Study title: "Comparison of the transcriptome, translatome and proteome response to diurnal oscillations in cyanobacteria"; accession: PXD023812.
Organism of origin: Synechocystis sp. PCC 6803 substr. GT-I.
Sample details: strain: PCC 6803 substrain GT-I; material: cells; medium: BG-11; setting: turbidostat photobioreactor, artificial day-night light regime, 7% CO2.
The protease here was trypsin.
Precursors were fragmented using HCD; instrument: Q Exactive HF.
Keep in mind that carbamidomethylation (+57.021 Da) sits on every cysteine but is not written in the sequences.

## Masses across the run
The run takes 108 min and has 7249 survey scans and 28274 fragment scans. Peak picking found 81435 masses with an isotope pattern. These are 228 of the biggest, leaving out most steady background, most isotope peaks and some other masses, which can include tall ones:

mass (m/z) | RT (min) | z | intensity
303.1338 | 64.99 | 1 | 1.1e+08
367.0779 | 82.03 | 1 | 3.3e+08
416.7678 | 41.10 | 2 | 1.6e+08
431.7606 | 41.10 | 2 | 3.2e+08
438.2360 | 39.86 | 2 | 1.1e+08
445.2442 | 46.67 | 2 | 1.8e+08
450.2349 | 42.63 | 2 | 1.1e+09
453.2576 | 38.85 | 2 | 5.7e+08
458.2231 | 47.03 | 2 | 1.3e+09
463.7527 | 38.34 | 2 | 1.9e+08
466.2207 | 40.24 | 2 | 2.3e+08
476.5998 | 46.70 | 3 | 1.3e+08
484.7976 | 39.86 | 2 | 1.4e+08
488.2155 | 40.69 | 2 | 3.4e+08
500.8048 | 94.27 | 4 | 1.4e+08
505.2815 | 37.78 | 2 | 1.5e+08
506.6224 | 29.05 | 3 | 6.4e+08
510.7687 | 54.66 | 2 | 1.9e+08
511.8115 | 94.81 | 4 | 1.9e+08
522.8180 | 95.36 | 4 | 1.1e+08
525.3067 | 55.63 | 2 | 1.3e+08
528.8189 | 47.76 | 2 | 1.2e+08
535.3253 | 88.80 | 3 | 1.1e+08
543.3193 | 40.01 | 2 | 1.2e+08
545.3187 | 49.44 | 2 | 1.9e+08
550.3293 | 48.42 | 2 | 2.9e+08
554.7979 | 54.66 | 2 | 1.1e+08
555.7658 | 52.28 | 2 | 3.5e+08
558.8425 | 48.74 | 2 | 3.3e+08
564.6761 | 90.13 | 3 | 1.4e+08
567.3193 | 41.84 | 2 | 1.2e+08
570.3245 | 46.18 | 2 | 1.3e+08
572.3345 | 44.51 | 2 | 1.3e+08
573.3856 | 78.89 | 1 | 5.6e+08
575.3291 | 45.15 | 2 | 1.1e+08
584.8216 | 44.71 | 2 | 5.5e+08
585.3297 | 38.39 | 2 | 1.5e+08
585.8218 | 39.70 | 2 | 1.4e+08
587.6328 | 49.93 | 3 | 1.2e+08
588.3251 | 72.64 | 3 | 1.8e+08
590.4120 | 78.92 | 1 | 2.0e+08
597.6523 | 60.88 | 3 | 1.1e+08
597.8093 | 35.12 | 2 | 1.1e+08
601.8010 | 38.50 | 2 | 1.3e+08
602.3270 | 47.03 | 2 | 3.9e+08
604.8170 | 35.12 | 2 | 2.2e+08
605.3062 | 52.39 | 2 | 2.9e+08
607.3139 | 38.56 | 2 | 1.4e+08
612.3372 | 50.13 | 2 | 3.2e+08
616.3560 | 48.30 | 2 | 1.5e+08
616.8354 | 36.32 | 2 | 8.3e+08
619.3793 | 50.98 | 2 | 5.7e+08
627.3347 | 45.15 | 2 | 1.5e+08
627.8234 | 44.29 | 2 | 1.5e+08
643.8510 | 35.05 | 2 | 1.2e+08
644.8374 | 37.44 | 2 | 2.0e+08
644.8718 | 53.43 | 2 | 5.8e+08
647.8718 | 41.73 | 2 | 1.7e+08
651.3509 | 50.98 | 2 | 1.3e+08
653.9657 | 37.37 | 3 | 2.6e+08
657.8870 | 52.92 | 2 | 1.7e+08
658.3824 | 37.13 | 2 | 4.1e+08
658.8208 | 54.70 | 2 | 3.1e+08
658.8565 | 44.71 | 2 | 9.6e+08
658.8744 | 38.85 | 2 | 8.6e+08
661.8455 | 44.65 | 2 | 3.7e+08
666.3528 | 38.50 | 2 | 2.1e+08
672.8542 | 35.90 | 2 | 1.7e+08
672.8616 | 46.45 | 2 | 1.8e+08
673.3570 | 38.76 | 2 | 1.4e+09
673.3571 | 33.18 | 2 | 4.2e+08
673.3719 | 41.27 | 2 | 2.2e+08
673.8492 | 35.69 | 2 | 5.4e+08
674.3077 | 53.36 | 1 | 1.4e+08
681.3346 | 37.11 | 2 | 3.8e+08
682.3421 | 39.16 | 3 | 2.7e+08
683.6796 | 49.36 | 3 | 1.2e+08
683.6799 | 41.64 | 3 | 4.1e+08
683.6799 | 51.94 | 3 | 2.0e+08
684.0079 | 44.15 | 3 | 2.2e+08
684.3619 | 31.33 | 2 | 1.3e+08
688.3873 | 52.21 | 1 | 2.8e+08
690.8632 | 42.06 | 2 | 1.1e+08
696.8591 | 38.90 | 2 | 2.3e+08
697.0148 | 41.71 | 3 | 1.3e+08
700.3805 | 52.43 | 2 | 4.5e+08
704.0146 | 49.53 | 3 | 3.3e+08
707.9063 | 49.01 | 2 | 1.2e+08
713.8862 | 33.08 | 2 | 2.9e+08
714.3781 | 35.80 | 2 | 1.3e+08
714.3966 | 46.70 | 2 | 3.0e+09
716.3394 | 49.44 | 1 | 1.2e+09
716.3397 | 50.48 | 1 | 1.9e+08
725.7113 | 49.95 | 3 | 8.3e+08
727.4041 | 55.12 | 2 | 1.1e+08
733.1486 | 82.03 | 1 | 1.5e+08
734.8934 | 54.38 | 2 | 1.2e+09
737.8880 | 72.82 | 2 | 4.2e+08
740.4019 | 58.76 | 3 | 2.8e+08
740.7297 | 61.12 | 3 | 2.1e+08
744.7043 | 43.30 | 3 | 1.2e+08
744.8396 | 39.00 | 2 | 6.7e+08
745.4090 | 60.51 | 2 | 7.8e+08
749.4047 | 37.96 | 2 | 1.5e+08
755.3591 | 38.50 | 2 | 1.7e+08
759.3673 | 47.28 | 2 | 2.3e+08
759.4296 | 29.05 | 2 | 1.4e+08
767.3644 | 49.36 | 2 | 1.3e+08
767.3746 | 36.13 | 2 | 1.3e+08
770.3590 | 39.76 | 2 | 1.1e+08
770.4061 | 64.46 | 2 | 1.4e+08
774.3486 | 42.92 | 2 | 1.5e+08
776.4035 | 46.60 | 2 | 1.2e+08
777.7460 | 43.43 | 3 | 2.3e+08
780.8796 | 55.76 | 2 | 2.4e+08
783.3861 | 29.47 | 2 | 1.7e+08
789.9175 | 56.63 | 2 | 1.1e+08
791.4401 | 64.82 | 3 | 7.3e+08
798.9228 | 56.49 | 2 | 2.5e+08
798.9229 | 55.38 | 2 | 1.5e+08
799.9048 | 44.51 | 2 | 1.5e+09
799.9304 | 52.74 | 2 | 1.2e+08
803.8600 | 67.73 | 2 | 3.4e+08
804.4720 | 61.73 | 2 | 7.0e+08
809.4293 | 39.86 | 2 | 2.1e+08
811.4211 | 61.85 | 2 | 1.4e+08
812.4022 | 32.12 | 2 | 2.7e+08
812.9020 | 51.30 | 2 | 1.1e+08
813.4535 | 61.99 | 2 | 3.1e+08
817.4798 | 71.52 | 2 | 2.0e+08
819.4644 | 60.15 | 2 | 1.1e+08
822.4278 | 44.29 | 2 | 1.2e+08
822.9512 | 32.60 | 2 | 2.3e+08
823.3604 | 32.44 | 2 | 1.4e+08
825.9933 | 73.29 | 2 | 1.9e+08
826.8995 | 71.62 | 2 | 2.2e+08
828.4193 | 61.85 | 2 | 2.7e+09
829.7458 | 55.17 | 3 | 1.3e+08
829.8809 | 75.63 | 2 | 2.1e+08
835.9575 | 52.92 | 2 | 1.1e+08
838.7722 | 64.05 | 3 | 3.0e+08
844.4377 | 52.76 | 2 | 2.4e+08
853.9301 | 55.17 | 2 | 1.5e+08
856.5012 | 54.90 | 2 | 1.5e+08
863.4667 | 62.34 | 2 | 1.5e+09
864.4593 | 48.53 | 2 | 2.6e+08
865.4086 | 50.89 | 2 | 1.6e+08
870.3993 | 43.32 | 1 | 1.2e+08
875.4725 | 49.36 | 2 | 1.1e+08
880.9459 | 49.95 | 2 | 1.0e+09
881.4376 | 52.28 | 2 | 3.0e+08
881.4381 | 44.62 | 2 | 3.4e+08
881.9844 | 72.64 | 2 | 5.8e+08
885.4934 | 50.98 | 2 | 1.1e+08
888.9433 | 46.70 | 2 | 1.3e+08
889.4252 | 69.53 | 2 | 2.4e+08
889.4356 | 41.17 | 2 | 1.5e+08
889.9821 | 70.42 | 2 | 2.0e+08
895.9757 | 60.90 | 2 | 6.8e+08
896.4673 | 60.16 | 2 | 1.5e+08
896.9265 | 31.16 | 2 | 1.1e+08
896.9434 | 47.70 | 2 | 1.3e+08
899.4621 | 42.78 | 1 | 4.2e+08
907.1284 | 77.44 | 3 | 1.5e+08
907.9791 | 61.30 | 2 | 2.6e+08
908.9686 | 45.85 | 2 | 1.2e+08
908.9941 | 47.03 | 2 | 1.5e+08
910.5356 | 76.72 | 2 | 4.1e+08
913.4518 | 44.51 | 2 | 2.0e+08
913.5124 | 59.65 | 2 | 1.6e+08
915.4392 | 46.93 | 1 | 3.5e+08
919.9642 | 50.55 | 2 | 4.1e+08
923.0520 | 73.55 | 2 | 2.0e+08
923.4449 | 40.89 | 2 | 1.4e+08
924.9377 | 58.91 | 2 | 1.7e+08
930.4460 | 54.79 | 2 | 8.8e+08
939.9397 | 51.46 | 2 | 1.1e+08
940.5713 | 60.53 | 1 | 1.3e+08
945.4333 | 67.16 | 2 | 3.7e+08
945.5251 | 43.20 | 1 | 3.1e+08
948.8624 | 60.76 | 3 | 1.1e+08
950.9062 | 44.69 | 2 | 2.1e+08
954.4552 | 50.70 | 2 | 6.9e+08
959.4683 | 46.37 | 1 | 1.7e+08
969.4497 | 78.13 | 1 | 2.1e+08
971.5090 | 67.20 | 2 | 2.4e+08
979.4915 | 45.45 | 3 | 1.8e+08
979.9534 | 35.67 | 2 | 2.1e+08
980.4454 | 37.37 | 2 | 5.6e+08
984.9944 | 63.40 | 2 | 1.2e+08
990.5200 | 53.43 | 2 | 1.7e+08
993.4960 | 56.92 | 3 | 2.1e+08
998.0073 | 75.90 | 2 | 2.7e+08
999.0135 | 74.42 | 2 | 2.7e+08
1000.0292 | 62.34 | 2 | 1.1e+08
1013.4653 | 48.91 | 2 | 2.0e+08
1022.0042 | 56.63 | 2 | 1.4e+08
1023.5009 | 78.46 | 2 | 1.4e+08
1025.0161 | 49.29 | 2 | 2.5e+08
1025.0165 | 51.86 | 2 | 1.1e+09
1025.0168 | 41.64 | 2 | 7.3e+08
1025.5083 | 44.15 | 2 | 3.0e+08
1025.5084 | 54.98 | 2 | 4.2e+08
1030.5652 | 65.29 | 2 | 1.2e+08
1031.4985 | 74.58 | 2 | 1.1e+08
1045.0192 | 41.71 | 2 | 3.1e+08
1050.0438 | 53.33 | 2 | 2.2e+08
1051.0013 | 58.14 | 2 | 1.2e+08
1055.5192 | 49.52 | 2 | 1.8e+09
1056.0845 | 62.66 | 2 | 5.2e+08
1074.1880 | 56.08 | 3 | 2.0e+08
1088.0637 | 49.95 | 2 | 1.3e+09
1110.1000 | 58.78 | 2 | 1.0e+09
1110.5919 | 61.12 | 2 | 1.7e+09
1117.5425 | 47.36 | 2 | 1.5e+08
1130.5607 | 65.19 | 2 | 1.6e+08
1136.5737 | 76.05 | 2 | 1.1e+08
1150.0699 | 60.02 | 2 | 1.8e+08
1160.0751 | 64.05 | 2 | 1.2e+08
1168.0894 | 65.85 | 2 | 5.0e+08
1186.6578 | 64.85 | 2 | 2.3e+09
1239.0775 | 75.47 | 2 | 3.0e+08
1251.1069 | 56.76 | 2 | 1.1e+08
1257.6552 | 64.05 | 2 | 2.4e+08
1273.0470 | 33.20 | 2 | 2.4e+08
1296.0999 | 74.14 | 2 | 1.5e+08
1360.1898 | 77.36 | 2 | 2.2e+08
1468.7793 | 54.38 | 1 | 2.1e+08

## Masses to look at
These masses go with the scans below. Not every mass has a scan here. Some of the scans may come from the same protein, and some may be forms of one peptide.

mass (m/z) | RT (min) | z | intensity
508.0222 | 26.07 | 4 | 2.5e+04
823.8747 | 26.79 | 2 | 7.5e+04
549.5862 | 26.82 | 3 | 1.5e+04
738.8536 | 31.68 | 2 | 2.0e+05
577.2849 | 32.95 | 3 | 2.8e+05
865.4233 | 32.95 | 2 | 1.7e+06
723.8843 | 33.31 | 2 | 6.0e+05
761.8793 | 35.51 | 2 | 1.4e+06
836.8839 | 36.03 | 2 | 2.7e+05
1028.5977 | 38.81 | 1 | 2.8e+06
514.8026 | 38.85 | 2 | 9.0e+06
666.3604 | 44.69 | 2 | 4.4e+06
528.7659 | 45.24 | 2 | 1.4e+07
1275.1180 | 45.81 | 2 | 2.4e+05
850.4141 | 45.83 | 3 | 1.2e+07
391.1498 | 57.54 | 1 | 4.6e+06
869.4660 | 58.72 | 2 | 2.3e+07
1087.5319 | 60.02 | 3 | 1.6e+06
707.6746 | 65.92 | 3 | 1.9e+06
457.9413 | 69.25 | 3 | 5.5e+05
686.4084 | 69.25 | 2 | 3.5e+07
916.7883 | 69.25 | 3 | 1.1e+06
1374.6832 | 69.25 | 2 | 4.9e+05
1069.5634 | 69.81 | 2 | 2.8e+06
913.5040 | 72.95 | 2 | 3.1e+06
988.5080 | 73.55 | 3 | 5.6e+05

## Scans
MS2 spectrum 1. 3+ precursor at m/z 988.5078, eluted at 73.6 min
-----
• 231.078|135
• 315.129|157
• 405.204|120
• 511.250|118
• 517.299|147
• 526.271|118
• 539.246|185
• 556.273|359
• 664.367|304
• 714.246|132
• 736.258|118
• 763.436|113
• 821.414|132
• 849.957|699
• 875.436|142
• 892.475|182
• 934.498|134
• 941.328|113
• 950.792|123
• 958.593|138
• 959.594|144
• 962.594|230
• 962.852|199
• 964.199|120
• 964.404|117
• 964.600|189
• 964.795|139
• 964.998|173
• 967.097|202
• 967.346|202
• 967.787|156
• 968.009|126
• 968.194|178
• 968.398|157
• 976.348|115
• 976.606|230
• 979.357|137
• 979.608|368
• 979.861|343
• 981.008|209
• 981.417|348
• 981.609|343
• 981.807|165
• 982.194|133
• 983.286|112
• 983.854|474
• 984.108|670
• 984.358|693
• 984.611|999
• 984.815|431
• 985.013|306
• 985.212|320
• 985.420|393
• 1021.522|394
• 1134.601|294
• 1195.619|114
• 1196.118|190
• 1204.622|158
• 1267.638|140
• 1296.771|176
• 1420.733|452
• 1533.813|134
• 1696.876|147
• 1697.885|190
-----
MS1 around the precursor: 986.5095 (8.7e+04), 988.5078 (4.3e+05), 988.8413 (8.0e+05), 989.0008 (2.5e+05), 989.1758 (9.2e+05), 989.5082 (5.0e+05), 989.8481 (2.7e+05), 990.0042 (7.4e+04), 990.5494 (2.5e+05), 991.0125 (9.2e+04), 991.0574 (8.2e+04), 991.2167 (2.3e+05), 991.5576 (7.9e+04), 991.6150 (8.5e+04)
Ion assignments:
mz,ion
517.299,y4
664.367,y5 +F
763.436,y6 +V
892.475,y7 +E
1021.522,y8 +E
1134.601,y9 +L
1420.733,y12 +GTQ
1533.813,y13 +L
1696.876,y14 +Y
1204.622,y21 2+
556.273,b6
821.414,b9 +PPA
934.498,b10 +I
1267.638,b13 +M(ox)SV
1195.619,y21-H2O 2+
1196.118,y21-NH3 2+
539.246,b6-NH3
315.129,int ANE
526.271,int PPAIM(ox)
1697.885,y14 13C
Peptide: LGANEAPPAIM(ox)SVYLGTQLEEVFEQIK (confidence 90%)
From: Glutamate--ammonia ligase (glnN, P77970)

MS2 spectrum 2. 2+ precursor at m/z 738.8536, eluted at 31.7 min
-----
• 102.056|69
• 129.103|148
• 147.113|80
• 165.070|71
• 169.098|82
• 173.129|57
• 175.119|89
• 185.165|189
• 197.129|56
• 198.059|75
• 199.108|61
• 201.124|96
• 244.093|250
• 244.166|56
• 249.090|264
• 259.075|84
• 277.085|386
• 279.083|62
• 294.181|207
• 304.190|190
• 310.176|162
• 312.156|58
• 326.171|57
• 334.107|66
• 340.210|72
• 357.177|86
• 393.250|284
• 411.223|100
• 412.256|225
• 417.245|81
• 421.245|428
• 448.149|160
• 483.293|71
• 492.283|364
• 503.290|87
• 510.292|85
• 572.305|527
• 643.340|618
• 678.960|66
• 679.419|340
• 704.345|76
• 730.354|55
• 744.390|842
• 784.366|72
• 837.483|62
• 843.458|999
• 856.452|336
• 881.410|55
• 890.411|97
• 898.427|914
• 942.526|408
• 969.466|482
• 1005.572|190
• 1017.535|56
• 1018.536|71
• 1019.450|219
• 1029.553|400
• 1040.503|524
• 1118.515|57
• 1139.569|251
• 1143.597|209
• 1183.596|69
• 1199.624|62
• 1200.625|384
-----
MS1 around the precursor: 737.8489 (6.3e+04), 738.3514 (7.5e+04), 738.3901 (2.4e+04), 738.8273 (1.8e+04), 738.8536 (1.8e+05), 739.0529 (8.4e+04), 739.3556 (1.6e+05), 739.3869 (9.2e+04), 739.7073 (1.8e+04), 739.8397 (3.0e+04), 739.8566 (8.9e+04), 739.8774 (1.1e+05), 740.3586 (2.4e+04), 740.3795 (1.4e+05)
Ion assignments:
mz,ion
175.119,y1 +R
417.245,y3 +IE
643.340,y5 +PE
744.390,y6 +T
843.458,y7 +V
942.526,y8 +V
1029.553,y9 +S
1143.597,y10 +N
572.305,y10 2+
1200.625,y11 +G
277.085,b2 +M(ox)E
334.107,b3 +G
448.149,b4 +N
1183.596,y11-NH3
259.075,b2-H2O
249.090,a2
173.129,int VT-CO
199.108,int TP
201.124,int VT
102.056,immonium E
Peptide: M(ox)EGNSVVTPEIER (confidence 99%)
From: Phycocyanin alpha phycocyanobilin lyase CpcF (cpcF, P72652)

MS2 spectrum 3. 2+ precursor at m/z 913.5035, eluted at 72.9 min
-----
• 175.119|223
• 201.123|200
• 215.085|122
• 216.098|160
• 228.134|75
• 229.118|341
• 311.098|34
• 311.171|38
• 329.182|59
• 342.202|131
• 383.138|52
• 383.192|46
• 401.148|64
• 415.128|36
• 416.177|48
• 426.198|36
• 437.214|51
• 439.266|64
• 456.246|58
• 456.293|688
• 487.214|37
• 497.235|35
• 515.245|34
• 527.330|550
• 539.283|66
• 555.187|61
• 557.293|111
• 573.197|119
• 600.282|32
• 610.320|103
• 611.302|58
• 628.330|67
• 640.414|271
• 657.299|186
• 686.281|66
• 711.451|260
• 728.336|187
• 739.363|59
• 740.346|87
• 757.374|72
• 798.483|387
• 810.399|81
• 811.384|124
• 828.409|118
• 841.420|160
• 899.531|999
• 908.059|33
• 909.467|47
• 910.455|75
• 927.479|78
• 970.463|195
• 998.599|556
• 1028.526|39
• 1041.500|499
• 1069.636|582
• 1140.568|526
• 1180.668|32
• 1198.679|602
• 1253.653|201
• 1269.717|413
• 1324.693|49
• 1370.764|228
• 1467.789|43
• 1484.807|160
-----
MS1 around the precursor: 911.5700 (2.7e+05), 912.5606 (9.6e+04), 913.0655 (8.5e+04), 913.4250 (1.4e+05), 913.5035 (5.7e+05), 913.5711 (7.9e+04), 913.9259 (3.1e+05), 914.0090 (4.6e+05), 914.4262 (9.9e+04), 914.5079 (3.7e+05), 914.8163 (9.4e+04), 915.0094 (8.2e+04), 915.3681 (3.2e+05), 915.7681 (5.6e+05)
Ion assignments:
mz,ion
175.119,y1 +R
456.293,y4 +PAL
527.330,y5 +A
640.414,y6 +I
711.451,y7 +A
798.483,y8 +S
899.531,y9 +T
998.599,y10 +V
1069.636,y11 +A
1198.679,y12 +E
1269.717,y13 +A
1370.764,y14 +T
1484.807,y15 +N
229.118,b2 +DL
342.202,b3 +L
456.246,b4 +N
557.293,b5 +T
628.330,b6 +A
757.374,b7 +E
828.409,b8 +A
927.479,b9 +V
1028.526,b10 +T
439.266,y4-NH3
1180.668,y12-H2O
539.283,b5-H2O
610.320,b6-H2O
611.302,b6-NH3
739.363,b7-H2O
740.346,b7-NH3
810.399,b8-H2O
811.384,b8-NH3
909.467,b9-H2O
910.455,b9-NH3
201.123,a2
216.098,int NT
228.134,int LN
311.171,int LNT-H2O
329.182,int LNT
416.177,int NTAE
Peptide: DLLNTAEAVTSAIAPALR (confidence 99%)
From: aspartate kinase (lysC, P74569)

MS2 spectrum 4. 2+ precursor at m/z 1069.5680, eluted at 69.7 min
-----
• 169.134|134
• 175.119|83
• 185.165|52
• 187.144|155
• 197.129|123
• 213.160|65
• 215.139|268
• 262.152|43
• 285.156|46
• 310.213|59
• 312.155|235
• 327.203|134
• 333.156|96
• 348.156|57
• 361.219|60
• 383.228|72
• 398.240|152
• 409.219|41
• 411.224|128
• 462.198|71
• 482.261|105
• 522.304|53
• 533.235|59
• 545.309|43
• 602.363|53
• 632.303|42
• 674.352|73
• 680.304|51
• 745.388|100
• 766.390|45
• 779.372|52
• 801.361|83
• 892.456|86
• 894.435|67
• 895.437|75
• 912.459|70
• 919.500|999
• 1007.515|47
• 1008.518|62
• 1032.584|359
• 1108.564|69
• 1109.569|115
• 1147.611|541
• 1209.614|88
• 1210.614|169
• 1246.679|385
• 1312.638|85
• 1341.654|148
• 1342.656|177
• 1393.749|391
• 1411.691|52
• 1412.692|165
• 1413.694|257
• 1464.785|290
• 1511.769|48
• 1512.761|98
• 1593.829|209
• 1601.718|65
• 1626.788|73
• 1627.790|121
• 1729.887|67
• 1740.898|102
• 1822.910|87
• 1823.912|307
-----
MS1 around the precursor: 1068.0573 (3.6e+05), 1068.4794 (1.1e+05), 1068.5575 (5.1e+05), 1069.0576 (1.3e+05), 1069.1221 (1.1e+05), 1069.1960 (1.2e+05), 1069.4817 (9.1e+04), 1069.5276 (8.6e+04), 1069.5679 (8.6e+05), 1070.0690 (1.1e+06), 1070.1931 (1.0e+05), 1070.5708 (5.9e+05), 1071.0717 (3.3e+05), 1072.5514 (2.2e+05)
Ion assignments:
mz,ion
175.119,y1 +R
262.152,y2 +S
361.219,y3 +V
602.363,y6 +AAV
919.500,y9 +PGY
1032.584,y10 +I
1147.611,y11 +D
1246.679,y12 +V
1393.749,y13 +F
1464.785,y14 +A
1593.829,y15 +E
1740.898,y16 +F
213.160,b2 +IV
327.203,b3 +N
398.240,b4 +A
545.309,b5 +F
674.352,b6 +E
745.388,b7 +A
892.456,b8 +F
185.165,a2
285.156,int VNA
333.156,int NAF
348.156,int AFE
462.198,int NAFE
Peptide: IVNAFEAFVDIPGYAAVVSR (confidence 99%)
From: site-specific DNA-methyltransferase (adenine-specific) (slr6095, Q6YRQ9)
Likely co-fragmented peptide: TLVPVDVAMTTLEQDIYAR (2+, m/z 1068.06): b2 215.139, y3 409.219, y4 522.304, y7 894.435, y8 1007.515, y9 1108.564, y10 1209.614, y12 1411.691

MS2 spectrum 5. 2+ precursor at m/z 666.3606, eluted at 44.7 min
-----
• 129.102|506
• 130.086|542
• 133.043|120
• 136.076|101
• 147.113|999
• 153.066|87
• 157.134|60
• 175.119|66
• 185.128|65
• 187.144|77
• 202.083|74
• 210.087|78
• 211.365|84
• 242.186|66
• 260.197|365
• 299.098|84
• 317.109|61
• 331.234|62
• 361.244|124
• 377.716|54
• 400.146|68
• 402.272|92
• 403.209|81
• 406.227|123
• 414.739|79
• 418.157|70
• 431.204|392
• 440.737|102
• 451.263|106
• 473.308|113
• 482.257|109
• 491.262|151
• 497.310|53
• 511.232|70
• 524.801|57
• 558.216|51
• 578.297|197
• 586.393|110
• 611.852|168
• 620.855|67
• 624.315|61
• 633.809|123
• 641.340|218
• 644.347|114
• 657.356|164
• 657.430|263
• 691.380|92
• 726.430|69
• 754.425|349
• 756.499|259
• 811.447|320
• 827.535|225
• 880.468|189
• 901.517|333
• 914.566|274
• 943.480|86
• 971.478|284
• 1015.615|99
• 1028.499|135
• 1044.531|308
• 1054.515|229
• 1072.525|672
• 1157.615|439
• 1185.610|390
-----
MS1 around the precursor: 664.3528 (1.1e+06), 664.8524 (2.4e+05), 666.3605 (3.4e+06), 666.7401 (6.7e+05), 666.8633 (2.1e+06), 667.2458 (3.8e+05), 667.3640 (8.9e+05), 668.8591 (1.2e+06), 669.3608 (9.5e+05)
Ion assignments:
mz,ion
147.113,y1 +K
260.197,y2 +L
331.234,y3 +A
402.272,y4 +A
473.308,y5 +A
586.393,y6 +L
657.430,y7 +A
756.499,y8 +V
827.535,y9 +A
914.566,y10 +S
1015.615,y11 +T
202.083,b3 +GGS
317.109,b4 +D
418.157,b5 +T
1072.525,b13
1185.610,b14 +L
129.102,y1-H2O
130.086,y1-NH3
242.186,y2-H2O
299.098,b4-H2O
400.146,b5-H2O
558.216,b7-H2O
1054.515,b13-H2O
1044.531,a13
1157.615,a14
657.356,parent-H2O 2+
157.134,int AL-CO
185.128,int AL
Peptide: GGSDTSAVALAAALK (confidence 99%)
From: aspartate kinase (lysC, P74569)

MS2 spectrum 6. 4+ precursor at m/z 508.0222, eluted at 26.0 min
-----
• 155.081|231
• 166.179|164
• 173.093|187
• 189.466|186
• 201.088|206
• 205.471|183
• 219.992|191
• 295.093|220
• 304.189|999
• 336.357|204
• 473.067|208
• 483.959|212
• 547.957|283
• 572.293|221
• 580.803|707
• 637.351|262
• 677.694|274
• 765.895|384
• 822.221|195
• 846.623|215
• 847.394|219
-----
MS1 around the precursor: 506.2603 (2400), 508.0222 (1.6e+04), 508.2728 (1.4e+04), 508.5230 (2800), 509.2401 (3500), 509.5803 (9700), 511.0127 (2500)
Ion assignments:
mz,ion
580.803,y10 2+
637.351,y11 2+ +I
765.895,y13 2+ +QE
201.088,b2 +AE
572.293,y10-NH3 2+
173.093,a2
Peptide: AEVAKQEIATQTEADLRR (confidence 60%)
From: ATP synthase subunit b (atpF, P27181), if the peptide is right

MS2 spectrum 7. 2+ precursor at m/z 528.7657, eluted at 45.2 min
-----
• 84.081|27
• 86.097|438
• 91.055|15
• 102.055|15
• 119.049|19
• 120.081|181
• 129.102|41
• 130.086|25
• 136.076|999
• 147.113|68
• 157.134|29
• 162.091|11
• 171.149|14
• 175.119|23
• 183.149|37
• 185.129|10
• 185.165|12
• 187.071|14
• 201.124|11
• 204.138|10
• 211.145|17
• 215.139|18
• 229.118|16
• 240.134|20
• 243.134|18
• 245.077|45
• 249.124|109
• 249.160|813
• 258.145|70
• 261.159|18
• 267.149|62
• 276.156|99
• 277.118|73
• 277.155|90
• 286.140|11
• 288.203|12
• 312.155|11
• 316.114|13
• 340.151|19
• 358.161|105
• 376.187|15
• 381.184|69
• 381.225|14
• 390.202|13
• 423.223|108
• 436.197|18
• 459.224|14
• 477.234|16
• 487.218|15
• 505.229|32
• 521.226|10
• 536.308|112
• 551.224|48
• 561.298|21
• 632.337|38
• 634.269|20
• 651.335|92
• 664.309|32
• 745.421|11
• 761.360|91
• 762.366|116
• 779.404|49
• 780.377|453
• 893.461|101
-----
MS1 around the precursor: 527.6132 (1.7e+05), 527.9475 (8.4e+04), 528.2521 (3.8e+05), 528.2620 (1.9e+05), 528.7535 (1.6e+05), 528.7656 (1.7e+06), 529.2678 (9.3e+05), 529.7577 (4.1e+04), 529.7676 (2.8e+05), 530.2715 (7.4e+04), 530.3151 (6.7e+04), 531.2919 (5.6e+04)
Ion assignments:
mz,ion
147.113,y1 +K
276.156,y2 +E
423.223,y3 +F
536.308,y4 +L
651.335,y5 +D
780.377,y6 +E
893.461,y7 +I
277.155,b2 +YI
521.226,b4 +ED
129.102,y1-H2O
130.086,y1-NH3
258.145,y2-H2O
762.366,y6-H2O
249.160,a2
201.124,int DL-CO
215.139,int IE-CO
229.118,int DL
243.134,int IE
245.077,int ED
249.124,int FE-CO
261.159,int LF
277.118,int FE
340.151,int IED-H2O
358.161,int IED
376.187,int DLF
390.202,int LFE
505.229,int EDLF
84.081,immonium K-NH3
86.097,immonium L/I
102.055,immonium E
120.081,immonium F
136.076,immonium Y
Peptide: YIEDLFEK (confidence 99%)
From: Glutamate--ammonia ligase (glnN, P77970)

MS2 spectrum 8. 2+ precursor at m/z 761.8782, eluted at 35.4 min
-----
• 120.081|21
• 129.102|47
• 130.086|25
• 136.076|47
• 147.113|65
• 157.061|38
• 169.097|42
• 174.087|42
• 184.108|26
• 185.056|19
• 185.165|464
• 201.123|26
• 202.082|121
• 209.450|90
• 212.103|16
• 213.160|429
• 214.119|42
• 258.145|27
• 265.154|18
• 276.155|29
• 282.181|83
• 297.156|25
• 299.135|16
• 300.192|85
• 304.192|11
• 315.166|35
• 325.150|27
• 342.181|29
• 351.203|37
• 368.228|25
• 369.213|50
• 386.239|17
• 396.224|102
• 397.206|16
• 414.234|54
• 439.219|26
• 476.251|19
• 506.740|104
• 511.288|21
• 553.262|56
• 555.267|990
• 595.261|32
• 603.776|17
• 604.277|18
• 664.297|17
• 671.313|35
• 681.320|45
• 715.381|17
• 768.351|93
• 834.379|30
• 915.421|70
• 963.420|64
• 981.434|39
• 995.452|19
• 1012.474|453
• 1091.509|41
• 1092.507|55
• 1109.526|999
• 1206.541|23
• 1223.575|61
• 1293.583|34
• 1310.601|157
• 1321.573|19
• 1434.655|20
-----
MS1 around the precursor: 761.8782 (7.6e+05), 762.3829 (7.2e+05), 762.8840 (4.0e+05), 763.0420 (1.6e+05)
Ion assignments:
mz,ion
147.113,y1 +K
276.155,y2 +E
439.219,y3 +Y
553.262,y4 +N
681.320,y5 +Q
768.351,y6 +S
915.421,y7 +F
1012.474,y8 +P
506.740,y8 2+
1109.526,y9 +P
555.267,y9 2+
1223.575,y10 +N
1310.601,y11 +S
213.160,b2 +VL
300.192,b3 +S
414.234,b4 +N
511.288,b5 +P
129.102,y1-H2O
130.086,y1-NH3
258.145,y2-H2O
664.297,y5-NH3
995.452,y8-NH3
1091.509,y9-H2O
1092.507,y9-NH3
1206.541,y10-NH3
603.776,y10-NH3 2+
1293.583,y11-NH3
282.181,b3-H2O
396.224,b4-H2O
397.206,b4-NH3
185.165,a2
386.239,a4
174.087,int SN-CO
184.108,int NP-CO
201.123,int LS
202.082,int SN
212.103,int NP
297.156,int LSN-H2O
299.135,int SNP
315.166,int LSN
342.181,int PPF
671.313,int PPFSQN
120.081,immonium F
136.076,immonium Y
604.277,y10-NH3 2+ 13C
Peptide: VLSNPPFSQNYEK (confidence 99%)
From: site-specific DNA-methyltransferase (adenine-specific) (slr6095, Q6YRQ9)

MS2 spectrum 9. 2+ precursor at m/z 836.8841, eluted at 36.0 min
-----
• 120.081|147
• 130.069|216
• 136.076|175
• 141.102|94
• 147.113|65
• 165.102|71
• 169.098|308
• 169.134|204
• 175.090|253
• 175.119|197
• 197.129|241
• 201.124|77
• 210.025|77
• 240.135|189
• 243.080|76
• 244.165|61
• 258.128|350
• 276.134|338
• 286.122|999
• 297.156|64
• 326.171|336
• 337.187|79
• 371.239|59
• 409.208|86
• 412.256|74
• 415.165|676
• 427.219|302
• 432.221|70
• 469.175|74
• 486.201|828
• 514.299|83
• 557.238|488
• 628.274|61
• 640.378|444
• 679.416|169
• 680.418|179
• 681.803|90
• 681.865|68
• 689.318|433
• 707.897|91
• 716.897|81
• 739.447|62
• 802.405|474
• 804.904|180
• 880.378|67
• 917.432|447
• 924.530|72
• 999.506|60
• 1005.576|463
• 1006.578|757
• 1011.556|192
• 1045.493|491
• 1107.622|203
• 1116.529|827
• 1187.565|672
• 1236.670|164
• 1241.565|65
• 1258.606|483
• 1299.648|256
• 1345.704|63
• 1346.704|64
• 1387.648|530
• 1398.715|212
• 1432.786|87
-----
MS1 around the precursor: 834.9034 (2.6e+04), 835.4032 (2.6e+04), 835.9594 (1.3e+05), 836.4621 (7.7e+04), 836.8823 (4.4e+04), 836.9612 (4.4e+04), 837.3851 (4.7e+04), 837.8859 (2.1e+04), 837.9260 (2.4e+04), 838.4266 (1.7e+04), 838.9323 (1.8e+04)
Ion assignments:
mz,ion
175.119,y1 +R
432.221,y3 +QE
689.318,y6 +GAE
802.405,y7 +L
917.432,y8 +D
1045.493,y9 +Q
1116.529,y10 +A
1187.565,y11 +A
1258.606,y12 +A
1387.648,y13 +E
286.122,b2 +(+26)-MQ
415.165,b3 +E
486.201,b4 +A
557.238,b5 +A
628.274,b6 +A
469.175,b4-NH3
130.069,a1
258.128,a2
Peptide: (+26)-MQEAAAQDLGAEQER (confidence 85%)
From: ATP synthase subunit b (atpF, P27181)

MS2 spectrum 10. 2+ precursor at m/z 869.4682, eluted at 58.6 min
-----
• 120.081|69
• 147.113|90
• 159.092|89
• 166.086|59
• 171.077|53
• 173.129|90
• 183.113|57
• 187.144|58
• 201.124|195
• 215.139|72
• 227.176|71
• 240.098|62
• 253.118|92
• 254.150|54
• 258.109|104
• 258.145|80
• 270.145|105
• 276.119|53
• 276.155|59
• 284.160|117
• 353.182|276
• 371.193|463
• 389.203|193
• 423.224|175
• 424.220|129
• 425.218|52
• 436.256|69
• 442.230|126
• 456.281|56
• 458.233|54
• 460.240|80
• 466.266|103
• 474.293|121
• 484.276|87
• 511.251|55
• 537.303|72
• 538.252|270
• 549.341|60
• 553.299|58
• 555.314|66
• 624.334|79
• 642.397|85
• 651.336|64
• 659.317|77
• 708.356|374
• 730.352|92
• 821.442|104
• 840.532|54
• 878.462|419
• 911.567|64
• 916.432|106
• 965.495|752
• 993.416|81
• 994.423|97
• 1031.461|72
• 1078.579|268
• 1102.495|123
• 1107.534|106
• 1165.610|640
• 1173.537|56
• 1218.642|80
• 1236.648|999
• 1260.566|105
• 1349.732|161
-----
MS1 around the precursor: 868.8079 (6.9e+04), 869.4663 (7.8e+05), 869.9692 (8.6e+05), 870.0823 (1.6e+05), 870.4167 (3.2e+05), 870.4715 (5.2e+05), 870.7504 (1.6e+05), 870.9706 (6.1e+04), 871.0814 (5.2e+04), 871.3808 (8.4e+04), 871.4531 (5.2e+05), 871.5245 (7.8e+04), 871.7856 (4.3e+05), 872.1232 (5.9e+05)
Ion assignments:
mz,ion
147.113,y1 +K
276.155,y2 +E
423.224,y3 +F
538.252,y4 +D
651.336,y5 +I
708.356,y6 +G
821.442,y7 +L
878.462,y8 +G
965.495,y9 +S
1078.579,y10 +L
1165.610,y11 +S
1236.648,y12 +A
1349.732,y13 +I
201.124,b2 +LS
389.203,b4 +ST
258.145,y2-H2O
1218.642,y12-H2O
183.113,b2-H2O
270.145,b3-H2O
371.193,b4-H2O
484.276,b5-H2O
555.314,b6-H2O
173.129,a2
187.144,int TI-CO
215.139,int TI
258.109,int SST-H2O
276.119,int SST
120.081,immonium F
Peptide: LSSTIASLSGLGIDFEK (confidence 99%)
From: Glutamate--ammonia ligase (glnN, P77970)

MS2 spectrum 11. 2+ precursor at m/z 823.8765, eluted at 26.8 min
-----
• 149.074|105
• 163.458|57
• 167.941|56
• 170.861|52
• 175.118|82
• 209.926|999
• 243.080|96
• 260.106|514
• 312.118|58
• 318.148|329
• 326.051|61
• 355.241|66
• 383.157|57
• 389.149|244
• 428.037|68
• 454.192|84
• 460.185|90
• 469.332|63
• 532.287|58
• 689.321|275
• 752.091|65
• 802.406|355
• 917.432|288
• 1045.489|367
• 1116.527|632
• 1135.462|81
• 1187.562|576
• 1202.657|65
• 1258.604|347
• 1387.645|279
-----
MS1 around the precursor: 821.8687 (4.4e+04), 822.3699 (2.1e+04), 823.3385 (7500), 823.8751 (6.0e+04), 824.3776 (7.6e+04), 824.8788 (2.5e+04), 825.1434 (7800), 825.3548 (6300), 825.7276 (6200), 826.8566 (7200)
Against scan 9, this peptide measures about 26.02 Da lighter. Recurring here: scan 9's y6, y7, y8, y9, y10, y11, y12 and y13. Moved by the same mass: that scan's b2 to 260.106, b3 to 389.149, b4 to 460.185.
Ion assignments:
mz,ion
175.118,y1 +R
689.321,y6
802.406,y7 +L
917.432,y8 +D
1045.489,y9 +Q
1116.527,y10 +A
1187.562,y11 +A
1258.604,y12 +A
1387.645,y13 +E
260.106,b2 +MQ
389.149,b3 +E
460.185,b4 +A
243.080,b2-NH3
Peptide: MQEAAAQDLGAEQER (confidence 99%)
From: ATP synthase subunit b (atpF, P27181)

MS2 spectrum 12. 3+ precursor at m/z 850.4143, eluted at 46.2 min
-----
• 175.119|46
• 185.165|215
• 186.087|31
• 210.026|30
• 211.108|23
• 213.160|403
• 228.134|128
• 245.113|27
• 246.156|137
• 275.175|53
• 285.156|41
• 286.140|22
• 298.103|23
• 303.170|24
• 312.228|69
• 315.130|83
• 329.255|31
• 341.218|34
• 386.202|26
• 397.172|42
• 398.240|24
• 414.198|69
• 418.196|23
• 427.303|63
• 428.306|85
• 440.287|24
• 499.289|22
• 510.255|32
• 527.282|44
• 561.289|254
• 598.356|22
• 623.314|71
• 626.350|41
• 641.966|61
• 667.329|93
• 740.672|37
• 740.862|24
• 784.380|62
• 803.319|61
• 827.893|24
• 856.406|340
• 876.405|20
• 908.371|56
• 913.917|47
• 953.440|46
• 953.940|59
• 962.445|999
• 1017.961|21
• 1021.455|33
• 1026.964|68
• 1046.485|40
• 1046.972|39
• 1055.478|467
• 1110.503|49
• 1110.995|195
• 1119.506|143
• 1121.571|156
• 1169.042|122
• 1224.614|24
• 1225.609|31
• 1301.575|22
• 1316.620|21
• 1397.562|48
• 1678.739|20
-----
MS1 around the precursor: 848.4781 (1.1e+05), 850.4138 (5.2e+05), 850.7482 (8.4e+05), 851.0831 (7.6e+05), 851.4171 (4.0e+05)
Ion assignments:
mz,ion
175.119,y1 +R
246.156,y2 +A
623.314,y5 +TFE
1121.571,y10
561.289,y10 2+
667.329,y12 2+ +PN(deam)
740.862,y13 2+ +F
784.380,y14 2+ +S
827.893,y15 2+ +S
856.406,y16 2+ +G
913.917,y17 2+ +D
962.445,y18 2+ +P
1026.964,y19 2+ +E
1055.478,y20 2+ +G
1119.506,y21 2+ +Q
1169.042,y22 2+ +V
213.160,b2 +VL
312.228,b3 +V
440.287,b4 +Q
626.350,b6 +GE
1316.620,y12-NH3
953.440,y18-H2O 2+
953.940,y18-NH3 2+
1017.961,y19-H2O 2+
1046.972,y20-NH3 2+
1110.503,y21-H2O 2+
1110.995,y21-NH3 2+
185.165,a2
598.356,a6
186.087,int QG
228.134,int VQ
285.156,int VQG
315.130,int QGE
341.218,int LVQ
398.240,int LVQG
414.198,int VQGE
Peptide: VLVQGEPDGSSFPN(deam)GGIRDTFEAR (confidence 99%)
From: Glutamate--ammonia ligase (glnN, P77970)

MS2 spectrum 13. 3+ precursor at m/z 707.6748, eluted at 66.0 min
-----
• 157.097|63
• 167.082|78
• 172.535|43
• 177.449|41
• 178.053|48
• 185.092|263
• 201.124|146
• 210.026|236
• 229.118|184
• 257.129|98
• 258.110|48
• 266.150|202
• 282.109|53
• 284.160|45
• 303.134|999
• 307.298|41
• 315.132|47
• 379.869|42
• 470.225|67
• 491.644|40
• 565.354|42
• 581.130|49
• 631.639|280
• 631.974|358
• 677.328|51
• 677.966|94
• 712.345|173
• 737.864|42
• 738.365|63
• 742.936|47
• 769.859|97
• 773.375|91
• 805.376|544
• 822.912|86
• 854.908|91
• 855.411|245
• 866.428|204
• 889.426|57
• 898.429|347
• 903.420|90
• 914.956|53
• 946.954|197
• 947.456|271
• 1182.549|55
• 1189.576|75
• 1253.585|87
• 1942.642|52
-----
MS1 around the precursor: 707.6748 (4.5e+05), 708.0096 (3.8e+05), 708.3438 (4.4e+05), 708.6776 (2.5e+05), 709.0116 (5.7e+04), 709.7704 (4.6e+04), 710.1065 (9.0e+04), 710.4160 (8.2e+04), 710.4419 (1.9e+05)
Ion assignments:
mz,ion
1182.549,y10
1253.585,y11 +A
712.345,y13 2+ +AV
769.859,y14 2+ +D
805.376,y15 2+ +A
854.908,y16 2+ +V
898.429,y17 2+ +S
946.954,y18 2+ +P
631.639,y18 3+
229.118,b2 +LD
1189.576,y11-CH4SO
737.864,y14-CH4SO 2+
773.375,y15-CH4SO 2+
822.912,y16-CH4SO 2+
866.428,y17-CH4SO 2+
889.426,y17-H2O 2+
914.956,y18-CH4SO 2+
201.124,a2
258.110,int ADA
266.150,int PSV-H2O
284.160,int PSV
470.225,int PSVAD
631.974,y18 3+ 13C
738.365,y14-CH4SO 2+ 13C
947.456,y18 2+ 13C
Peptide: LDPSVADAVATAMRDWAM(ox)GK (confidence 55%) / LDPSVADAVATAM(ox)RDWAMGK (confidence 30%)
Positional isomers that this scan does not fully resolve.
From: Glutamate--ammonia ligase (glnN, P77970)

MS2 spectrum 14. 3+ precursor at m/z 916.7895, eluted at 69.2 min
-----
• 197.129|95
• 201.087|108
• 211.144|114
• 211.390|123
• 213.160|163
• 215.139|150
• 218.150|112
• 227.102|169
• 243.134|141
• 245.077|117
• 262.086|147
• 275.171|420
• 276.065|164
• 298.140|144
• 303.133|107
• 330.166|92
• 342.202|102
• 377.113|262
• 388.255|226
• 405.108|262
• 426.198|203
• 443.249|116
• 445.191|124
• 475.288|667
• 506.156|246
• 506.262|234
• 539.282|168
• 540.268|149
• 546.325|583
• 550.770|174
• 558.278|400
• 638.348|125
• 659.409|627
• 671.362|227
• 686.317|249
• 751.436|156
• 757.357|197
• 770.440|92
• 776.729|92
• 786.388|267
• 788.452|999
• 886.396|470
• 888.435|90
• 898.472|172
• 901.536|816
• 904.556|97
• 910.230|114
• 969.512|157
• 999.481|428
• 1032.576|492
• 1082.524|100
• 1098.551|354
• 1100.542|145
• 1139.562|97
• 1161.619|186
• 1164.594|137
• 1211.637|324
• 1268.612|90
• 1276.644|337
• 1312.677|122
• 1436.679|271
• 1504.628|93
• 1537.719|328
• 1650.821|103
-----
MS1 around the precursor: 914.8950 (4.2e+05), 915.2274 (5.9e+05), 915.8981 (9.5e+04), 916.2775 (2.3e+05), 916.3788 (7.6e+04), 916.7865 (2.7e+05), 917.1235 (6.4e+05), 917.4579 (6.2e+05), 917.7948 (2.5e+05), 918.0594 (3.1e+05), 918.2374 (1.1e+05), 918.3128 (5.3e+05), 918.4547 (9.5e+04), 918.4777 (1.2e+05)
Ion assignments:
mz,ion
218.150,y2 +AK
275.171,y3 +G
388.255,y4 +L
475.288,y5 +S
546.325,y6 +A
659.409,y7 +L
788.452,y8 +E
901.536,y9 +L
1032.576,y10 +M
1161.619,y11 +E
1276.644,y12 +D
1436.679,y13 +C
1537.719,y14 +T
1650.821,y15 +I
1268.612,y23 2+
213.160,b2 +LV
638.348,b6
751.436,b7 +L
898.472,b8 +M(ox)
969.512,b9 +A
1098.551,b10 +E
1211.637,b11 +I
1312.677,b12 +T
770.440,y8-H2O
197.129,int VP
201.087,int EA
215.139,int IT
227.102,int PE
243.134,int EI
245.077,int DE
262.086,int TC
276.065,int CD
298.140,int PEA
377.113,int TCD
405.108,int CDE
426.198,int PEAQ
506.156,int TCDE
539.282,int PEAQL
686.317,int PEAQLM(ox)
Peptide: LVPEAQLM(ox)AEITCDEMLELASLGAK (confidence 99%)
From: aspartate kinase (lysC, P74569)

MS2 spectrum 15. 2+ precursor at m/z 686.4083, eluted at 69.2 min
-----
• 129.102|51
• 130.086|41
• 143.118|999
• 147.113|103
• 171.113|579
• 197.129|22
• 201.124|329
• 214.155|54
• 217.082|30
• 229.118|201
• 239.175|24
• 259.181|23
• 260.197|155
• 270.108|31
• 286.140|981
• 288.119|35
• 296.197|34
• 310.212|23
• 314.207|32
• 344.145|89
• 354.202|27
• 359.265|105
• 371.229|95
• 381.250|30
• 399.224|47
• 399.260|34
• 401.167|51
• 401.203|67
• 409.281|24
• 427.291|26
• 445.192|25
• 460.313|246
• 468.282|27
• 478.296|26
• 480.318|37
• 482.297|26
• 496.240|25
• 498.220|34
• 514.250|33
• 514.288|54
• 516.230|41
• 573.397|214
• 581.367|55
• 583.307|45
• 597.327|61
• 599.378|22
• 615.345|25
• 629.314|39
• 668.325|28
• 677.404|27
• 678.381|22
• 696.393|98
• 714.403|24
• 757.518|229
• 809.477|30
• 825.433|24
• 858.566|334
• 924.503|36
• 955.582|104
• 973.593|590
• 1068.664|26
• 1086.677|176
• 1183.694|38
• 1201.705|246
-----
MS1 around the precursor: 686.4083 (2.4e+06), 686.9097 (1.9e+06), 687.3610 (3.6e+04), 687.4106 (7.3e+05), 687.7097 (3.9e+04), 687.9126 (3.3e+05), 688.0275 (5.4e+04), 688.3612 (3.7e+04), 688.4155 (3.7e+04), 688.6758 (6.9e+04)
Ion assignments:
mz,ion
147.113,y1 +K
260.197,y2 +L
359.265,y3 +V
460.313,y4 +T
573.397,y5 +L
757.518,y7 +AI
858.566,y8 +T
973.593,y9 +D
1086.677,y10 +L
1201.705,y11 +D
171.113,b2 +GL
286.140,b3 +D
399.224,b4 +L
514.250,b5 +D
129.102,y1-H2O
130.086,y1-NH3
955.582,y9-H2O
478.296,y9-H2O 2+
1068.664,y10-H2O
1183.694,y11-H2O
496.240,b5-H2O
668.325,b7-H2O
143.118,a2
371.229,a4
677.404,parent-H2O 2+
201.124,int TV
217.082,int DT
229.118,int LD
270.108,int DTA-H2O
288.119,int DTA
296.197,int LTV-H2O
314.207,int LTV
344.145,int DLD
399.260,int TAIL
401.203,int LDTA
427.291,int ILTV
445.192,int DLDT
Peptide: GLDLDTAILTVLK (confidence 99%)
From: Glutamate--ammonia ligase (glnN, P77970)

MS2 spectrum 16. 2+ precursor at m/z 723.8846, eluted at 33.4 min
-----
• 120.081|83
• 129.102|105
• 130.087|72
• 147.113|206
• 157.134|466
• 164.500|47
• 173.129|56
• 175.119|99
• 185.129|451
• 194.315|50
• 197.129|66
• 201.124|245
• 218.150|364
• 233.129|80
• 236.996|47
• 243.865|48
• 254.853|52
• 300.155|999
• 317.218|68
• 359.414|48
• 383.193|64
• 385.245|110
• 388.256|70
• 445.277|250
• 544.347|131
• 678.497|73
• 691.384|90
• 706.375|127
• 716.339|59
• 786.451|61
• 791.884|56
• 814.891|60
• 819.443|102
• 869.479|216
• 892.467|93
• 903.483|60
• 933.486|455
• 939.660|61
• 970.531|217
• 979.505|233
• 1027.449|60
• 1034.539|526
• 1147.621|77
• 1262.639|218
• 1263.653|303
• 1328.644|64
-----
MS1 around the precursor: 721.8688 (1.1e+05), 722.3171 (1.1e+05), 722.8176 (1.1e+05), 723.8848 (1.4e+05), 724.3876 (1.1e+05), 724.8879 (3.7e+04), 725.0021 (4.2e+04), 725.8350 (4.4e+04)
Ion assignments:
mz,ion
147.113,y1 +K
218.150,y2 +A
317.218,y3 +V
388.256,y4 +A
445.277,y5 +G
544.347,y6 +V
691.384,y7 +M(ox)
819.443,y8 +Q
933.486,y9 +N
1034.539,y10 +T
1147.621,y11 +L
1262.639,y12 +D
185.129,b2 +IA
300.155,b3 +D
129.102,y1-H2O
130.087,y1-NH3
201.124,y2-NH3
970.531,y10-CH4SO
157.134,a2
1263.653,y12 13C
Peptide: IADLTNQM(ox)VGAVAK (confidence 99%)
From: Glutamate--ammonia ligase (glnN, P77970)

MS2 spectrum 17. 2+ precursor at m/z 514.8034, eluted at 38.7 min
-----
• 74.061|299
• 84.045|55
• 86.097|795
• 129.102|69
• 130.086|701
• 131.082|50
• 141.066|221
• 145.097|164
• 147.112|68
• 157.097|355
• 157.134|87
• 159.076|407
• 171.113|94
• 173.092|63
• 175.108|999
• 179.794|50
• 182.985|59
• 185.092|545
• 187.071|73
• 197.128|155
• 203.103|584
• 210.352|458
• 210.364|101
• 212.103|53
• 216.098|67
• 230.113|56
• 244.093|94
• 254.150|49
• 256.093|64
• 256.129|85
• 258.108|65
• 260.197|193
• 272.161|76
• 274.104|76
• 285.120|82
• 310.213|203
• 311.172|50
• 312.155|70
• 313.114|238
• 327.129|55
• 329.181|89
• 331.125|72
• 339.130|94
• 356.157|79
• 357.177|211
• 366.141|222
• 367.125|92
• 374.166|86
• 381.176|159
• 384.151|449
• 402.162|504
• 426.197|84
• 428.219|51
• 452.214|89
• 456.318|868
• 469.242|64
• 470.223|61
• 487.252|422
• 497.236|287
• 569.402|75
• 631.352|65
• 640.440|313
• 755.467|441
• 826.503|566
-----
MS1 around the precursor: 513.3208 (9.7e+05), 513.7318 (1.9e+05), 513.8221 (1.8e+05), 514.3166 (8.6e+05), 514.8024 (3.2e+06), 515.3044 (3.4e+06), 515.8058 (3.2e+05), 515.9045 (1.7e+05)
Ion assignments:
mz,ion
147.112,y1 +K
260.197,y2 +L
456.318,y4 +PV
569.402,y5 +L
640.440,y6 +A
755.467,y7 +D
826.503,y8 +A
203.103,b2 +TT
129.102,y1-H2O
130.086,y1-NH3
185.092,b2-H2O
256.129,b3-H2O
74.061,a1
175.108,a2
145.097,int TA-CO
159.076,int AD-CO
173.092,int TA
187.071,int AD
197.128,int PV
258.108,int ADA
310.213,int LPV
86.097,immonium L/I
Peptide: TTADALPVLK (confidence 99%)
From: Glutamate--ammonia ligase (glnN, P77970)

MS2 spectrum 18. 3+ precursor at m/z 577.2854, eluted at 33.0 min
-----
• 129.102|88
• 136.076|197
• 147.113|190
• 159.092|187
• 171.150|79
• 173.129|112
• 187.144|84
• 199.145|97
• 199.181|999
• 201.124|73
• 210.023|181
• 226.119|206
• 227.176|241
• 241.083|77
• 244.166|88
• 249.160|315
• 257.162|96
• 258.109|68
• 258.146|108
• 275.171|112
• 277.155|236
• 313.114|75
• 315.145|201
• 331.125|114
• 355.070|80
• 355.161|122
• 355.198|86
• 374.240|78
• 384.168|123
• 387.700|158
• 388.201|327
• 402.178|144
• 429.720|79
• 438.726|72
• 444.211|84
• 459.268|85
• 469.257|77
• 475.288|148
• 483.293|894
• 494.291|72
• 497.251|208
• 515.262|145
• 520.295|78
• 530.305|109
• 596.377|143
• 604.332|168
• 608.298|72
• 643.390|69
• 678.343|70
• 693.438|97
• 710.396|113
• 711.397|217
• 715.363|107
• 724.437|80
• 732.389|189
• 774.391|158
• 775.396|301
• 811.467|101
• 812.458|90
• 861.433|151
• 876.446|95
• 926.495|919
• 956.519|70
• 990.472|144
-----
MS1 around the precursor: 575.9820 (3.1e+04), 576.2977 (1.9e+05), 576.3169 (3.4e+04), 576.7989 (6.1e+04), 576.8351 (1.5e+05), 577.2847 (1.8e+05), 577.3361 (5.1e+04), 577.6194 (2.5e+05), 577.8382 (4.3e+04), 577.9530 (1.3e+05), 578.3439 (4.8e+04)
Ion assignments:
mz,ion
147.113,y1 +K
275.171,y2 +Q
374.240,y3 +V
475.288,y4 +T
604.332,y5 +E
732.389,y6 +Q
861.433,y7 +E
990.472,y8 +E
608.298,y10 2+ +PQ
315.145,b2 +WQ
402.178,b3 +S
515.262,b4 +L
129.102,y1-H2O
257.162,y2-H2O
258.146,y2-NH3
715.363,y6-NH3
384.168,b3-H2O
497.251,b4-H2O
355.161,int PQE
159.092,immonium W
Peptide: WQSLPQEEQETVQK (confidence 99%)
From: Phycocyanin alpha phycocyanobilin lyase CpcF (cpcF, P72652)

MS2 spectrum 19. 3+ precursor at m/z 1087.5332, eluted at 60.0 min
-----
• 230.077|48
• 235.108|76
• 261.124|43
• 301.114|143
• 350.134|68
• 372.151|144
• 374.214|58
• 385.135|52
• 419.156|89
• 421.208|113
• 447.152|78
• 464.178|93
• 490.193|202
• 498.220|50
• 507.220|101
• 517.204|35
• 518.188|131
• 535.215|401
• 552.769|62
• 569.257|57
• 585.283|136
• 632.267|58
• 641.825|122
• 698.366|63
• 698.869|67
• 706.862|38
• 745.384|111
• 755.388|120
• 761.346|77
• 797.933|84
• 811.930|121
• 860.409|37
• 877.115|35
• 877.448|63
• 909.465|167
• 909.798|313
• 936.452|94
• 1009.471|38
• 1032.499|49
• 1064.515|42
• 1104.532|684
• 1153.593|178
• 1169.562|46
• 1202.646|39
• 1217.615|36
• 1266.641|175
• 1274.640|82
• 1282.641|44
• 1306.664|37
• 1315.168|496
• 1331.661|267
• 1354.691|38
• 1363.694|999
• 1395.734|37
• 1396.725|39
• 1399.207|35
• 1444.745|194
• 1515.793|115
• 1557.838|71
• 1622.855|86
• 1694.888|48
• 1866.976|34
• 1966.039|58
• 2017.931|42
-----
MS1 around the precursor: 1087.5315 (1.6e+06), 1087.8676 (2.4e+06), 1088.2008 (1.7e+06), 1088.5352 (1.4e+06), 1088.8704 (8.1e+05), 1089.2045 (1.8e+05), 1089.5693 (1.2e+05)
Ion assignments:
mz,ion
374.214,y3 +AQR
745.384,y6 +EIE
860.409,y7 +D
1104.532,y9 +PF
552.769,y9 2+
1217.615,y10 +I
1274.640,y11 +G
1331.661,y12 +G
1444.745,y13 +L
1557.838,y14 +L
1694.888,y15 +H
1866.976,y17 +TA
1966.039,y18 +V
1153.593,y21 2+ +PQD
1266.641,y23 2+ +PE
1315.168,y24 2+ +P
1363.694,y25 2+ +P
1399.207,y26 2+ +A
235.108,b2 +YA
350.134,b3 +D
464.178,b4 +N
535.215,b5 +A
632.267,b6 +P
1306.664,y24-NH3 2+
1354.691,y25-H2O 2+
447.152,b4-NH3
517.204,b5-H2O
518.188,b5-NH3
507.220,a5
230.077,int DN
301.114,int ADN
372.151,int ADNA
421.208,int PPPE
Peptide: YADNAPPPEPQDVTAHLLGGIPFDEIEAQR (confidence 99%)
From: site-specific DNA-methyltransferase (adenine-specific) (slr6095, Q6YRQ9)

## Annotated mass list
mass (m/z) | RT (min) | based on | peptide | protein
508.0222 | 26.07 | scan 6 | AEVAKQEIATQTEADLRR (uncertain) | atpF, if the peptide is right
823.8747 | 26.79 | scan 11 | MQEAAAQDLGAEQER | atpF
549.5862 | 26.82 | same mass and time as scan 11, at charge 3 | MQEAAAQDLGAEQER | atpF
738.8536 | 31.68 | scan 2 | M(ox)EGNSVVTPEIER | cpcF
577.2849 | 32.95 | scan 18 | WQSLPQEEQETVQK | cpcF
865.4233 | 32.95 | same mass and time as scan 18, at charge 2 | WQSLPQEEQETVQK | cpcF
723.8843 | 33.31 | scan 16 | IADLTNQM(ox)VGAVAK | glnN
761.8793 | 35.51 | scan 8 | VLSNPPFSQNYEK | site-specific DNA-methyltransferase (adenine-specific) (Q6YRQ9)
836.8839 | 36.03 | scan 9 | (+26)-MQEAAAQDLGAEQER | atpF
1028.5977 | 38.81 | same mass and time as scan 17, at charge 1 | TTADALPVLK | glnN
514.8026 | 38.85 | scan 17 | TTADALPVLK | glnN
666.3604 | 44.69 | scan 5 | GGSDTSAVALAAALK | lysC
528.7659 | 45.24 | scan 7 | YIEDLFEK | glnN
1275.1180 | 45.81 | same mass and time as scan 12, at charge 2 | VLVQGEPDGSSFPN(deam)GGIRDTFEAR | glnN
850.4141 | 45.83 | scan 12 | VLVQGEPDGSSFPN(deam)GGIRDTFEAR | glnN
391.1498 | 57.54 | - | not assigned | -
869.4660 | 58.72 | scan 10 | LSSTIASLSGLGIDFEK | glnN
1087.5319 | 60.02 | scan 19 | YADNAPPPEPQDVTAHLLGGIPFDEIEAQR | site-specific DNA-methyltransferase (adenine-specific) (Q6YRQ9)
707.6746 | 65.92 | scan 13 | LDPSVADAVATAMRDWAM(ox)GK (site uncertain) | glnN
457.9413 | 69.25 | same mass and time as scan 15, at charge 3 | GLDLDTAILTVLK | glnN
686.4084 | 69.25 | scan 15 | GLDLDTAILTVLK | glnN
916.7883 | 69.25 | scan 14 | LVPEAQLM(ox)AEITCDEMLELASLGAK | lysC
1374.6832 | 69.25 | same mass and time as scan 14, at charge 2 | LVPEAQLM(ox)AEITCDEMLELASLGAK | lysC
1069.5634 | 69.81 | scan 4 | IVNAFEAFVDIPGYAAVVSR | site-specific DNA-methyltransferase (adenine-specific) (Q6YRQ9)
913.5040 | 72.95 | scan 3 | DLLNTAEAVTSAIAPALR | lysC
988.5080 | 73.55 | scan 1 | LGANEAPPAIM(ox)SVYLGTQLEEVFEQIK | glnN

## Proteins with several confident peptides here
- Scans 1, 7, 10, 12, 13, 15, 16 and 17: 8 peptides of Glutamate--ammonia ligase (glnN, P77970). These scans cover residues 64-83, 123-146, 405-431, 514-526, 561-570, 573-580, 630-646 and 652-665 of its 724 residues.
- Scans 2 and 18: 2 peptides of Phycocyanin alpha phycocyanobilin lyase CpcF (cpcF, P72652). These scans cover residues 1-13 and 132-145 of its 214 residues.
- Scans 3, 5 and 14: 3 peptides of aspartate kinase (lysC, P74569). These scans cover residues 153-167, 187-211 and 321-338 of its 600 residues.
- Scans 4, 8 and 19: 3 peptides of site-specific DNA-methyltransferase (adenine-specific) (slr6095, Q6YRQ9). These scans cover residues 252-264, 394-413 and 430-459 of its 477 residues.